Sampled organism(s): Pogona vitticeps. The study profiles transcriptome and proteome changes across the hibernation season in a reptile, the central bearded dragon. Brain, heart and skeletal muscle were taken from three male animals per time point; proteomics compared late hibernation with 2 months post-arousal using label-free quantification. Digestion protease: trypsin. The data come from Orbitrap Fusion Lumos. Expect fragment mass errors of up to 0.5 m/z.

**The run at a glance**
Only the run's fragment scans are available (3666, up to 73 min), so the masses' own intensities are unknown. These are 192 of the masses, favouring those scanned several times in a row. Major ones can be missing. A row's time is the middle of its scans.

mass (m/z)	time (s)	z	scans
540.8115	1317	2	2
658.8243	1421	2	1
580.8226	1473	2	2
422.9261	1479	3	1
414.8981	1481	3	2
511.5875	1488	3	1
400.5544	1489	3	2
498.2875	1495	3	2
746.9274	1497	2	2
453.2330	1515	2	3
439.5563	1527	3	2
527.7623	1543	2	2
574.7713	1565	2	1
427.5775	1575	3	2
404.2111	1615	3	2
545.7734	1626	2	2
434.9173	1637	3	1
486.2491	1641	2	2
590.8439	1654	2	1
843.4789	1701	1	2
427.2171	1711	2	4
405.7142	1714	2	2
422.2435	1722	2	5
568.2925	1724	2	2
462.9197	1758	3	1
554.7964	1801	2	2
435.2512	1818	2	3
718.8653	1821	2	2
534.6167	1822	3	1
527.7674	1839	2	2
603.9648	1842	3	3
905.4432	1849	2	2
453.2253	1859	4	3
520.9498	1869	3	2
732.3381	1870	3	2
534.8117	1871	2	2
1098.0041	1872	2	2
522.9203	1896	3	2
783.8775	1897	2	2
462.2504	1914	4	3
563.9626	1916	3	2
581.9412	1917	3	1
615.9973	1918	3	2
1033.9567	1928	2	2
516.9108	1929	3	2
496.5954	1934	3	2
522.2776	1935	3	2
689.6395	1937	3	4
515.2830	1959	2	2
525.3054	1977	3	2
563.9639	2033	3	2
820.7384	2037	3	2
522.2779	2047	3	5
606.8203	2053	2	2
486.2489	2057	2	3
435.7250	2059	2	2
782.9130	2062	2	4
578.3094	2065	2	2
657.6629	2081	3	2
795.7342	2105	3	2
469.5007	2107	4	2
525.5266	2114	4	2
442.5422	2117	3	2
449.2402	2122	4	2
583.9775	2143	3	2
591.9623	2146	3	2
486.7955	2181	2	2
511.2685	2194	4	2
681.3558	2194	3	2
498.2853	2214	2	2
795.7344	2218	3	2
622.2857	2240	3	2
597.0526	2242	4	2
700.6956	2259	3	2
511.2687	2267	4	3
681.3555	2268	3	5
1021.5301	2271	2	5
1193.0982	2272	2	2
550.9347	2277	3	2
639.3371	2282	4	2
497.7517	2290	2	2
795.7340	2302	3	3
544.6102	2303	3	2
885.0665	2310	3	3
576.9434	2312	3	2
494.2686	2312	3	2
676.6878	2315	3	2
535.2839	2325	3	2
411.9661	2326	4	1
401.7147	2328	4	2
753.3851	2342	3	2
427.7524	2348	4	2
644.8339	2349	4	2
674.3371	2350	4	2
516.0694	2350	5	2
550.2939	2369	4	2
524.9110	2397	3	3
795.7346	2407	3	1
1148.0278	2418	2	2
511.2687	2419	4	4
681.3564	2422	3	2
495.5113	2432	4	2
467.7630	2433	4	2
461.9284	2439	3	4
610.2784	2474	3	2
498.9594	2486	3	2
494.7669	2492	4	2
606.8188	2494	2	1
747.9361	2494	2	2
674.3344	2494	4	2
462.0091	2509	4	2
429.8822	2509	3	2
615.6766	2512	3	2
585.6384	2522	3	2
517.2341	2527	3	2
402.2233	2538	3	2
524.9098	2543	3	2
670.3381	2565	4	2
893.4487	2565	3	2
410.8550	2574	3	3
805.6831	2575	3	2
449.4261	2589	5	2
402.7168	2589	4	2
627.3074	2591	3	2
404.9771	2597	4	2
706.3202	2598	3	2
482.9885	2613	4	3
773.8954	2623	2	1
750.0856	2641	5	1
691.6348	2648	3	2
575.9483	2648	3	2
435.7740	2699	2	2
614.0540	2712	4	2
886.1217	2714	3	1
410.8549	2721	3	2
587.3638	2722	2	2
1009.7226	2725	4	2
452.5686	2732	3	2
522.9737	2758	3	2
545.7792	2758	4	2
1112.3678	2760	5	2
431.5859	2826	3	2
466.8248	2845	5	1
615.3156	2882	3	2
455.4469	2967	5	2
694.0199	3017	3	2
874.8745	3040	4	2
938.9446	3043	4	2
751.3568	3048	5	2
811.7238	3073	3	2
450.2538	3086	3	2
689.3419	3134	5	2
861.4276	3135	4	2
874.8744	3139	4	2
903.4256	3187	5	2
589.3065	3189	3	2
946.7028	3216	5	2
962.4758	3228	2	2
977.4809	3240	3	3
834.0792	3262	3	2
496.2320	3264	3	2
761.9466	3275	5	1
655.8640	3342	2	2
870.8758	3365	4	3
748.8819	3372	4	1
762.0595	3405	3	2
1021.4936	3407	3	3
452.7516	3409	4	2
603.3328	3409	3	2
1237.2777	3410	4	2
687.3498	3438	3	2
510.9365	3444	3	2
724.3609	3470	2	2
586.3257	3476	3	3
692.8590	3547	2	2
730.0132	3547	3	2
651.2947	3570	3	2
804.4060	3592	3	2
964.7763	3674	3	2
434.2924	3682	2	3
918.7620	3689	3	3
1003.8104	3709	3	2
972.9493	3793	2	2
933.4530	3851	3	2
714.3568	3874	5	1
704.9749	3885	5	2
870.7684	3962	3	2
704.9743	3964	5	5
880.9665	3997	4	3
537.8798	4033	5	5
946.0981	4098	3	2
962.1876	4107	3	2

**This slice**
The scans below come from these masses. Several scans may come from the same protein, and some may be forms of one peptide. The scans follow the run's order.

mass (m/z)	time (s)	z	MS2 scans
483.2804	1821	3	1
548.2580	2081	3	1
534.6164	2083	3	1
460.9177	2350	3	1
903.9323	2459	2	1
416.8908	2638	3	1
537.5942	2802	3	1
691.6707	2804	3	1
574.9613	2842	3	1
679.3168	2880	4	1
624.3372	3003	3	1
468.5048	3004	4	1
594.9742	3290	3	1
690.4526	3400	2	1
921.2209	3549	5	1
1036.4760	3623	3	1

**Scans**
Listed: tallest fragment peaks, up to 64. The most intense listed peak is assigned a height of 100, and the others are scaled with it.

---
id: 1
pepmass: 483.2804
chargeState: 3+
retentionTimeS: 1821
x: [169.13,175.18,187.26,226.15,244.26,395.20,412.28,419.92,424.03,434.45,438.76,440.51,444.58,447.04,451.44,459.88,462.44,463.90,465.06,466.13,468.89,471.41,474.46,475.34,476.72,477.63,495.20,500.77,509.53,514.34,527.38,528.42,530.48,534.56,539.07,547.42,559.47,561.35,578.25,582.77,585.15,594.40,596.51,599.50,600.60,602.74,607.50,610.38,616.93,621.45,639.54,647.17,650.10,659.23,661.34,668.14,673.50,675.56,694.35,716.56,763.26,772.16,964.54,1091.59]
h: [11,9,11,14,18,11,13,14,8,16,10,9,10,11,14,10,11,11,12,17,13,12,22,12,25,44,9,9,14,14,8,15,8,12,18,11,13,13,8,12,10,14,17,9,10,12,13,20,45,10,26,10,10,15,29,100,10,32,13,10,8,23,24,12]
Peak identities:
y2	244.26
y4	412.28
y6	610.38
y8^2	434.45
y9	964.54
y12^2	639.54
y13^2	668.14
b8^2	419.92
y2-H2O	226.15
y4-NH3	395.20
parent-H2O^3	477.63
Ranking:
* LGANKPKEPTPAPK, 0.99
Protein: PEST proteolytic signal-containing nuclear protein (PCNP, A0A6J0T0Q1)

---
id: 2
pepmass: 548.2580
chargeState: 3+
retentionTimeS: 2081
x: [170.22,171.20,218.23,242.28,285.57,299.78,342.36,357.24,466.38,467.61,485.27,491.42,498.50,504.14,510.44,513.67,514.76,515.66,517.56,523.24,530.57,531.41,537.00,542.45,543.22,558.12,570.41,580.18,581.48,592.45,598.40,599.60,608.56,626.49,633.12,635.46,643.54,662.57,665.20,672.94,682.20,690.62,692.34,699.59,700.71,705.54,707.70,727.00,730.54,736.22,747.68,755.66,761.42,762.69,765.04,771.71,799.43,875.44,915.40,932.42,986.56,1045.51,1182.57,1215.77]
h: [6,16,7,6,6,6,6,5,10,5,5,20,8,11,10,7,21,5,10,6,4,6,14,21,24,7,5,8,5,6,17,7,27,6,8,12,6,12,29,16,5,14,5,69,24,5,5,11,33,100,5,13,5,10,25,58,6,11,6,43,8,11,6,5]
Peak identities:
y6	761.42
y7	875.44
y8	932.42
y9	1045.51
y9^2	523.24
y10	1182.57
y11^2	635.46
y12^2	699.59
y13^2	765.04
y13^3	510.44
b5	598.40
b5^2	299.78
b9^2	491.42
b13^2	755.66
b13^3	504.14
y8-NH3	915.40
y12-H2O^2	690.62
b3-NH3	357.24
a2	218.23
parent-H2O^3	542.45
Ranking:
* NMKSHLGNVREQDD, 0.99
Protein: PEST proteolytic signal-containing nuclear protein (PCNP, A0A6J0T0Q1)

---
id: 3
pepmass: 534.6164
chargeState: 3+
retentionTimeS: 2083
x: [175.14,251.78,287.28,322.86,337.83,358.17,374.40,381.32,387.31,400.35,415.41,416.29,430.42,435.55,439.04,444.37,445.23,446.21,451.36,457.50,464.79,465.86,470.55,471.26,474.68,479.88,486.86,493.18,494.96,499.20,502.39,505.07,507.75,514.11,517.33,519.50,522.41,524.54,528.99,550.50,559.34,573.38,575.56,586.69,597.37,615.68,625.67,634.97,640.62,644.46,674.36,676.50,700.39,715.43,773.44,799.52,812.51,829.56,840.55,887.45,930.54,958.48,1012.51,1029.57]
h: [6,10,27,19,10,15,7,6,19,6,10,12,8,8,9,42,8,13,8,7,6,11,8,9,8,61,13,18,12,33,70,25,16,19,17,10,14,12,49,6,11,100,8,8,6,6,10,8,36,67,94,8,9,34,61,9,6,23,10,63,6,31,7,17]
Peak identities:
y1	175.14
y3	374.40
y5	502.39
y5^2	251.78
y6	573.38
y6^2	287.28
y7	644.46
y7^2	322.86
y8	715.43
y8^2	358.17
y9	829.56
y9^2	415.41
y10^2	464.79
y11^2	522.41
b4	446.21
b5	559.34
b6	674.36
b6^2	337.83
b7	773.44
b7^2	387.31
b8	887.45
b8^2	444.37
b9	958.48
b9^2	479.88
b10	1029.57
y9-NH3	812.51
b10-NH3	1012.51
parent-H2O^3	528.99
Ranking:
* SRSDIDVNAAAGAKAR, 0.99
Protein: CLIP-associating protein 2 isoform X1 (CLASP2, A0ABM5GQP6)

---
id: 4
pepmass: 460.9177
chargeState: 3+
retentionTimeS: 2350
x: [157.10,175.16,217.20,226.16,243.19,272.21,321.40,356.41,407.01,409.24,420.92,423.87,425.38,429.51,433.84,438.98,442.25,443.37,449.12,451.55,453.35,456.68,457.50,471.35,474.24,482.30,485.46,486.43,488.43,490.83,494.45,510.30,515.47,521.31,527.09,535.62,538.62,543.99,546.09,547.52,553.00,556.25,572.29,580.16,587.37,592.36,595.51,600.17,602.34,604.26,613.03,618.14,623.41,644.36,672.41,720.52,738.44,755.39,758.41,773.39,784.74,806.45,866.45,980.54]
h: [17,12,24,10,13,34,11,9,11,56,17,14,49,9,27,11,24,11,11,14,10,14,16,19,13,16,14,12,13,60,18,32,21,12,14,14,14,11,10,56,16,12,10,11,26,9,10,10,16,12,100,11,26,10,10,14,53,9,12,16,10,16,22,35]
Peak identities:
y1	175.16
y2	272.21
y3	409.24
y4	510.30
y5	623.41
y6	738.44
y7	866.45
y7^2	433.84
y8	980.54
y8^2	490.83
y9^2	547.52
y10^2	613.03
b2	157.10
b7	758.41
Ranking:
* GVMINKDITHPR, 0.99
Protein: T-complex protein 1 subunit gamma (CCT3, A0ABM5F486)

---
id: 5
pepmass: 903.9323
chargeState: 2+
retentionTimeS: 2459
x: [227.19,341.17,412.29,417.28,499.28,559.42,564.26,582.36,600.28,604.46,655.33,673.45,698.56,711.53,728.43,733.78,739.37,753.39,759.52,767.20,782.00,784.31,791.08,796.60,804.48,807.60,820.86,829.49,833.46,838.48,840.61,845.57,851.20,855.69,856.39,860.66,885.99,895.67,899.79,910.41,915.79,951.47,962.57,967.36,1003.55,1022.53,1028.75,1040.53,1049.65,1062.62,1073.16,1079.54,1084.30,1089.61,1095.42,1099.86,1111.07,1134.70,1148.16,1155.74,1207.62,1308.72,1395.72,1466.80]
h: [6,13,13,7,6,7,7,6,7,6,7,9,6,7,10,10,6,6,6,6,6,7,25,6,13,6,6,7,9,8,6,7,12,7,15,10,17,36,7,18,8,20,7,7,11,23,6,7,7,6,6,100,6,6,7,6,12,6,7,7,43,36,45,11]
Peak identities: nothing assigned
Ranking: unidentified

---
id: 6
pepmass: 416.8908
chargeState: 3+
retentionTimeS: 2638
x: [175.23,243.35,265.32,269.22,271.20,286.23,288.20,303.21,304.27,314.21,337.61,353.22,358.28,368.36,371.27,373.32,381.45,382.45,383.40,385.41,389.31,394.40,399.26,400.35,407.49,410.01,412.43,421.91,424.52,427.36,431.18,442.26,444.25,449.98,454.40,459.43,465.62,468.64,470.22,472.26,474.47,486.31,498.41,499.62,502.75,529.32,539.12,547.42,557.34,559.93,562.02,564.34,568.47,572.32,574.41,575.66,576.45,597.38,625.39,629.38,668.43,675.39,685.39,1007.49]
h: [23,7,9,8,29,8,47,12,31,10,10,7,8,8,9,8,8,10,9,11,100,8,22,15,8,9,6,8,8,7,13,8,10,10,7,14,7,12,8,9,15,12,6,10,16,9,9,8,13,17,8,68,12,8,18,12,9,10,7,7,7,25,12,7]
Peak identities:
y1	175.23
y2	304.27
y4	564.34
y6^2	382.45
y8	1007.49
y9^2	568.47
b3	371.27
b4	486.31
b5	557.34
b6	685.39
y2-H2O	286.23
y3-H2O	399.26
y5-NH3	675.39
b3-H2O	353.22
b6-NH3	668.43
Ranking:
* IKEDAQFLER, 0.99
Protein: PH and SEC7 domain-containing protein 3 isoform X1 (PSD3, A0A6J0U8K8)

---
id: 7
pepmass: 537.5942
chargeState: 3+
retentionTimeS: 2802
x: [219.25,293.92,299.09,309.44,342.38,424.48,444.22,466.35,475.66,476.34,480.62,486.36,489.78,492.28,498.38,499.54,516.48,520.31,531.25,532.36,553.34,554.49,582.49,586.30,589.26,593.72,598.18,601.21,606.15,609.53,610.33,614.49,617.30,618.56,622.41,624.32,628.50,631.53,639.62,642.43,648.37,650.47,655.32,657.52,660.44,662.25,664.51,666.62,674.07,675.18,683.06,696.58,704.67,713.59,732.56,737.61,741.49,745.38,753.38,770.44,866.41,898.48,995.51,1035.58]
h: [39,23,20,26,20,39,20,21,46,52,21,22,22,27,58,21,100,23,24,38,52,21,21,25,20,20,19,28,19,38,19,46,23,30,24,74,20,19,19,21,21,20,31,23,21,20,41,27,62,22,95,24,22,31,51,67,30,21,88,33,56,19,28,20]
Peak identities:
y3	466.35
y4	553.34
y5	624.32
y6	753.38
y7	866.41
y10^2	618.56
y11^2	683.06
y12^2	732.56
b5	617.30
b6	745.38
a2	219.25
Ranking:
* M[+15.9949]VEQLKIEASMC[+57.0215]R, 0.99
Protein: Guanine nucleotide-binding protein subunit gamma (GNG3, A0A6J0TZN0)

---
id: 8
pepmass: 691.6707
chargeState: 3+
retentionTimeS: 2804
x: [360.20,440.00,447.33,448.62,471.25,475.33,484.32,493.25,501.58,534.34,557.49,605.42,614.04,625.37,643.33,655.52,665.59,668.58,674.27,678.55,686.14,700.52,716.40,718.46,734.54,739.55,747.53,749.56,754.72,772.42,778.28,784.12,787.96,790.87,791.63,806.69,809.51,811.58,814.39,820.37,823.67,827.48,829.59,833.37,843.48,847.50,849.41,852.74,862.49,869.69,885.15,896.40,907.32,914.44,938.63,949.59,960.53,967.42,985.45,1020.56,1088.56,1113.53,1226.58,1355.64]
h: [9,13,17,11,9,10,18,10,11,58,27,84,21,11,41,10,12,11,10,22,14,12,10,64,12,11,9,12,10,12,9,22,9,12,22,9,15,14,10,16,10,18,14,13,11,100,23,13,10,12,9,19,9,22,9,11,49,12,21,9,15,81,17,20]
Peak identities:
y3	360.20
y4	447.33
y5	534.34
y6	605.42
y7	718.46
y8	847.50
y9	960.53
y10	1088.56
b6	643.33
b8	827.48
b9	914.44
b10	985.45
b10^2	493.25
b11	1113.53
b11^2	557.49
b12	1226.58
b12^2	614.04
b13	1355.64
b13^2	678.55
b16^2	814.39
b9-H2O	896.40
b10-H2O	967.42
b10-H2O^2	484.32
Ranking:
* AHFGTEPSSAQIELASSQGR, 0.99
Protein: Reticulon (RTN4, A0ABM5FDJ8)

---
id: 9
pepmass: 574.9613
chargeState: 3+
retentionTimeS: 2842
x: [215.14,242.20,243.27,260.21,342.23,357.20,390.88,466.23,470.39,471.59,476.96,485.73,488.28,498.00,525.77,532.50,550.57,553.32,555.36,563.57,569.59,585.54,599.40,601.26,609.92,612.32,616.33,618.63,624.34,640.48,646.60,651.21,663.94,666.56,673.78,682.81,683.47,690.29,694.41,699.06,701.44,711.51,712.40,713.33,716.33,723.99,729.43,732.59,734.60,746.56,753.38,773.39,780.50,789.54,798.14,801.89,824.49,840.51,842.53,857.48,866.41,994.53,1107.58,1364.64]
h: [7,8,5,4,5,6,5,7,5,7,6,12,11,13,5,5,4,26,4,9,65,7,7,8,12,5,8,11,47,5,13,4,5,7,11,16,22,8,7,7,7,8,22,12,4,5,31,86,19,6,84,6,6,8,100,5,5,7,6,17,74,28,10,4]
Compared with scan 7, the neutral mass is about 112.10 Da heavier. Shared peaks include scan 7's y3, y4, y5, y6, y7, y10^2, y11^2 and y12^2. Shifted by that mass: scan 7's b5 to 729.43 (b6 here), b6 to 857.48 (b7 here).
Peak identities:
y3	466.23
y4	553.32
y5	624.34
y6	753.38
y7	866.41
y8	994.53
y8^2	498.00
y9	1107.58
y10^2	618.63
y11	1364.64
y11^2	682.81
y12^2	732.59
y13^2	798.14
b2	260.21
b4	488.28
b5	616.33
b6	729.43
b7	857.48
b8^2	485.73
b9^2	550.57
y11-H2O^2	673.78
b2-H2O	242.20
b3-NH3	342.23
b5-NH3	599.40
b6-H2O	711.51
b6-NH3	712.40
b7-NH3	840.51
b8-H2O^2	476.96
a6	701.44
b6-NH3 isotope	713.33
Ranking:
* KMVEQLKIEASMC[+57.0215]R, 0.99
Protein: Guanine nucleotide-binding protein subunit gamma (GNG3, A0A6J0TZN0)

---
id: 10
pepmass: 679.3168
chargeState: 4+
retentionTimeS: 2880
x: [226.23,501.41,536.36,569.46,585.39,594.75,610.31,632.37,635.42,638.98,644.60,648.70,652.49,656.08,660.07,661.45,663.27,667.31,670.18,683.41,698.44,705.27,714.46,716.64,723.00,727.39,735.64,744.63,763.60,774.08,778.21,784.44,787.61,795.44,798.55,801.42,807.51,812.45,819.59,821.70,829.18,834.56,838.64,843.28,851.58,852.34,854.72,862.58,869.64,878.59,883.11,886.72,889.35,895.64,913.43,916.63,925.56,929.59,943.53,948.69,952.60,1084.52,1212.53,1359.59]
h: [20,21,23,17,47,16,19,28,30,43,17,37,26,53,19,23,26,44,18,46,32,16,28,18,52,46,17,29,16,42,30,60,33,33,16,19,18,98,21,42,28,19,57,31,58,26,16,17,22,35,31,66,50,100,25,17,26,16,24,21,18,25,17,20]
Peak identities:
y4	536.36
y5	683.41
y6	784.44
y7	913.43
y9	1084.52
y10	1212.53
y11	1359.59
y12^2	744.63
y14^2	838.64
y15^2	895.64
y16^3	635.42
b5	585.39
b6	698.44
b7	812.45
b8	925.56
b17^3	644.60
b19^3	727.39
y12-H2O^2	735.64
b2-H2O	226.23
b7-NH3	795.44
Ranking:
* DKPEDININTSKFQGNETFRC[+57.0215]NS, 0.99
Protein: Integrin beta (ITGB8, A0A6J0SKP1)

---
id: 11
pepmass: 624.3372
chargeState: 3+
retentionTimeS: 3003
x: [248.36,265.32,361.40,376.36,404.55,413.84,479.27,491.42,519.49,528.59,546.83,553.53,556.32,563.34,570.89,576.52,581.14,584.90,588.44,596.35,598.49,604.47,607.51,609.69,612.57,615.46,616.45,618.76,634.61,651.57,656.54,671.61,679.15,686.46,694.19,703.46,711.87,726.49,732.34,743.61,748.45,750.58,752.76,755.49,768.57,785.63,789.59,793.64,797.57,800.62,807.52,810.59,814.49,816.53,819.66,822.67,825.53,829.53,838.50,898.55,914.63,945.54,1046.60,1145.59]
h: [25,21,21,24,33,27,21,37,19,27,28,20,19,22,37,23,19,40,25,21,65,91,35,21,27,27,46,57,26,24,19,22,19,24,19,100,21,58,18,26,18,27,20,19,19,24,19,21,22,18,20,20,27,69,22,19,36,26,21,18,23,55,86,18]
Peak identities:
y3	376.36
y4	491.42
y5	604.47
y6	703.46
y7	816.53
y8	945.54
y9	1046.60
y13^2	750.58
b5	598.49
b6	726.49
b7	825.53
b9^2	528.59
b10^2	584.90
b11^2	634.61
b13^2	748.45
y6-NH3	686.46
b7-H2O	807.52
b9-H2O^2	519.49
a7	797.57
parent-H2O^3	618.76
Ranking:
* NRTPEKVTELVLDNSR, 0.99
Protein: Acidic leucine-rich nuclear phosphoprotein 32 family member (ANP32E, A0A6J0U6F7)

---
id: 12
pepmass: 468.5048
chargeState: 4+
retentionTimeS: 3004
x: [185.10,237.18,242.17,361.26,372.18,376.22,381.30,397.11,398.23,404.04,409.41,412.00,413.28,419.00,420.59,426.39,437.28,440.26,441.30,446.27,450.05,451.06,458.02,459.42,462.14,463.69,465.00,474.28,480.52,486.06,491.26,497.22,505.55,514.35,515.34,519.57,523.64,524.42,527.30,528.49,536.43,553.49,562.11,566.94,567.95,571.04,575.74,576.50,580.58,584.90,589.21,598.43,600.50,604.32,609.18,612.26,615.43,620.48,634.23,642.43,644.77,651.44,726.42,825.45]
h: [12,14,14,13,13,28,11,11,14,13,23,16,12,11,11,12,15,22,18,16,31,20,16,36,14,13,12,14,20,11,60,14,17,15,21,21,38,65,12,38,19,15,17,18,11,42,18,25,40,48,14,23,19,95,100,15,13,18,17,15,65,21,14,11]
Same neutral mass as scan 11, in a different charge state and at about the same time. Recurring here: that scan's b5, b6, b7, b9^2, b10^2, y3, y4 and y5.
Peak identities:
y3	376.22
y4	491.26
y5	604.32
y9^2	523.64
b3	372.18
b5	598.43
b6	726.42
b7	825.45
b7^2	413.28
b9^2	528.49
b10^2	584.90
Ranking:
* NRTPEKVTELVLDNSR, 0.99
Protein: Acidic leucine-rich nuclear phosphoprotein 32 family member (ANP32E, A0A6J0U6F7)

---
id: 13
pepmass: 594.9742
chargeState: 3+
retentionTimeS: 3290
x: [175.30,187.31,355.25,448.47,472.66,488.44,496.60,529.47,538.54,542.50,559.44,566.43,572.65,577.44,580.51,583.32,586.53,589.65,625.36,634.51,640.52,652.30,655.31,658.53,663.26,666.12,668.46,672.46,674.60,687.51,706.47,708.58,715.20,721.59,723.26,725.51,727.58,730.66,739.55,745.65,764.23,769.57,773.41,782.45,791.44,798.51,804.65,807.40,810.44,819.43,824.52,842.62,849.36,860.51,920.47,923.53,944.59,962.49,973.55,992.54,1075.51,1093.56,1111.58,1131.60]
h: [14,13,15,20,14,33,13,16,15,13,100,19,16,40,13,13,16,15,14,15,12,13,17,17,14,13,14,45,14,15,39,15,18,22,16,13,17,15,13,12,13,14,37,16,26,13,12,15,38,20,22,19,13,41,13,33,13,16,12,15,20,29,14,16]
Peak identities:
y1	175.30
y4	488.44
y5	559.44
y6	672.46
y7	773.41
y8	860.51
y9	973.55
y11	1131.60
b7	652.30
b8	739.55
b9	810.44
b10	923.53
b12	1111.58
b16^2	769.57
b11-H2O	992.54
b12-H2O	1093.56
y11^2 or y17^3	566.43
Ranking:
* SDGAALHSAISTIAQNAR, 0.99
Protein: NADH-ubiquinone oxidoreductase 75 kDa subunit, mitochondrial (NDUFS1, A0ABM5EMY0)

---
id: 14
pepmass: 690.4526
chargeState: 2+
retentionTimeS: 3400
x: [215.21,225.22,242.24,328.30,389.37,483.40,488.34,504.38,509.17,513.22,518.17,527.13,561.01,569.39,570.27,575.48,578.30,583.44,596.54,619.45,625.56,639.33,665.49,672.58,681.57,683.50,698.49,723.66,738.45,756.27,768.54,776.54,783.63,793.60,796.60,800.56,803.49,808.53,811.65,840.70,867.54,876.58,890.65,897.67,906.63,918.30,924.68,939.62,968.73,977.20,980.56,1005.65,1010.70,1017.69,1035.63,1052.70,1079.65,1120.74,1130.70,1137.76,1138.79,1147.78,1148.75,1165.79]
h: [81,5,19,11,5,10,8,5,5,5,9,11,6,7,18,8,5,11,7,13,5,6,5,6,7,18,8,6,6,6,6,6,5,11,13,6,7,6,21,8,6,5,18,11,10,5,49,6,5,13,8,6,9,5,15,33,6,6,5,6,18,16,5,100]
Peak identities:
y2	215.21
y3	328.30
y5	569.39
y8	897.67
y9	1010.70
y10	1138.79
b2	242.24
b4	483.40
b6	698.49
b7	811.65
b8	924.68
b9	1052.70
b9^2	527.13
b10	1165.79
b10^2	583.44
y6-NH3	665.49
y10-H2O	1120.74
b2-NH3	225.22
b8-H2O	906.63
b9-NH3	1035.63
b10-H2O	1147.78
a7	783.63
b5 or y10^2	570.27
b7-H2O or y7-NH3	793.60
Ranking:
* IQKLSKIIQLPV, 0.99
Protein: Oligomycin sensitivity conferral protein (ATP5PO, A0ABM5FXS5)

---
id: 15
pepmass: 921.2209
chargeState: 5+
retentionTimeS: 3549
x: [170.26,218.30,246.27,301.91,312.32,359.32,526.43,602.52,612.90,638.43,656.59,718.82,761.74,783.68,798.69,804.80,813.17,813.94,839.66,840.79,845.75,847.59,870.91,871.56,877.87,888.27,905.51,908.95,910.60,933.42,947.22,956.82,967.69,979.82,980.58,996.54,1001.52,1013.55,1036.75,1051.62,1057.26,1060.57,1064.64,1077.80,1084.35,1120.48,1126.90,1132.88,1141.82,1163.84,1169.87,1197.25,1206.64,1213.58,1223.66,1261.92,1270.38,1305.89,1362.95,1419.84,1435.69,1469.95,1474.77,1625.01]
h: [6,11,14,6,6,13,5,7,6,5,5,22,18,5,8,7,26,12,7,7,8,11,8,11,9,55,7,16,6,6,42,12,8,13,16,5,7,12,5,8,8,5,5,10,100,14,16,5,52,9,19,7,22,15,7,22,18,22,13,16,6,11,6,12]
Peak identities:
y10	1223.66
y12	1435.69
y12^2	718.82
y14^2	839.66
y15^2	888.27
y16^2	956.82
y19^2	1141.82
y19^3	761.74
y21^2	1270.38
y22^2	1305.89
y22^3	870.91
y24^2	1419.84
y24^3	947.22
y25^3	979.82
y28^2	1625.01
y29^3	1126.90
y30^3	1169.87
b2	246.27
b3	359.32
y32^3 or y21-NH3^2	1261.92
Ranking:
* NMIENSMFEEEPDVVDLAKEPC[+57.0215]LHPLEPDEAEYEPRSSR, 0.99
Protein: Leucyl-cystinyl aminopeptidase (LNPEP, A0ABM5FT74)

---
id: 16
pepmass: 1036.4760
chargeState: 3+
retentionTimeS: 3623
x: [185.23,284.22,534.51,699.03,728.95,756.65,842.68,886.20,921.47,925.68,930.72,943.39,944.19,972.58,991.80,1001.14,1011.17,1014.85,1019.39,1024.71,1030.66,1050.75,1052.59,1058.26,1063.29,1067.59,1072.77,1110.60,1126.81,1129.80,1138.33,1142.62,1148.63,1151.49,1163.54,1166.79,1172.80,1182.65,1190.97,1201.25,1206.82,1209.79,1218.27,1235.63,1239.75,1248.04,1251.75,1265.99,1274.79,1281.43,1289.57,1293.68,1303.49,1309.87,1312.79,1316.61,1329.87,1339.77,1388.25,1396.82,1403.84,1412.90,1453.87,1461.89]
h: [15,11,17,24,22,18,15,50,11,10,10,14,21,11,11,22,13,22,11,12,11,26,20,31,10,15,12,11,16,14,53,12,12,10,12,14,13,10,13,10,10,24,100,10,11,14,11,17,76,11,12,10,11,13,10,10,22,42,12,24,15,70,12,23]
Peak identities:
y8	1067.59
y8^2	534.51
y9	1166.79
y11	1396.82
y11^2	699.03
y12^2	756.65
y14^2	842.68
y15^2	886.20
y16^2	943.39
y17^2	1001.14
y18^2	1058.26
y19^2	1138.33
y20^2	1218.27
y21^2	1274.79
y23^2	1412.90
b2	185.23
b3	284.22
y9-H2O	1148.63
parent-H2O^3	1030.66
Ranking:
* ALVFELC[+57.0215]C[+57.0215]NDDSGDDTEVPYVRYTIR, 0.99
Protein: E1 ubiquitin-activating enzyme (UBA1, A0A6J0U4P9)

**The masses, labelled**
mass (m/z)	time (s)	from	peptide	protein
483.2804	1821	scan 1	LGANKPKEPTPAPK	PCNP
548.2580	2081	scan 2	NMKSHLGNVREQDD	PCNP
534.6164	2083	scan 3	SRSDIDVNAAAGAKAR	CLASP2
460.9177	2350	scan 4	GVMINKDITHPR	CCT3
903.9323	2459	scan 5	unknown	-
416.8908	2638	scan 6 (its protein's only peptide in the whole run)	IKEDAQFLER	PSD3 (rests on one peptide)
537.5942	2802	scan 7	M[+15.9949]VEQLKIEASMC[+57.0215]R	GNG3
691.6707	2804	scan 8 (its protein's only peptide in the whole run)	AHFGTEPSSAQIELASSQGR	RTN4 (rests on one peptide)
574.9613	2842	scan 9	KMVEQLKIEASMC[+57.0215]R	GNG3
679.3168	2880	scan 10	DKPEDININTSKFQGNETFRC[+57.0215]NS	ITGB8
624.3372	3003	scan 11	NRTPEKVTELVLDNSR	ANP32E
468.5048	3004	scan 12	NRTPEKVTELVLDNSR	ANP32E
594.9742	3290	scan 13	SDGAALHSAISTIAQNAR	NDUFS1
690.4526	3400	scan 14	IQKLSKIIQLPV	ATP5PO
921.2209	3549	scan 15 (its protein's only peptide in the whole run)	NMIENSMFEEEPDVVDLAKEPC[+57.0215]LHPLEPDEAEYEPRSSR	LNPEP (rests on one peptide)
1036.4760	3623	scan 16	ALVFELC[+57.0215]C[+57.0215]NDDSGDDTEVPYVRYTIR	UBA1

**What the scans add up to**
- Scans 1 and 2: 2 peptides of PEST proteolytic signal-containing nuclear protein (PCNP, A0A6J0T0Q1). These scans cover residues 89-102 and 162-175 of its 175 residues.
- Scans 7 and 9: 2 peptides of Guanine nucleotide-binding protein subunit gamma (GNG3, A0A6J0TZN0). These scans cover residues 18-31 of its 75 residues.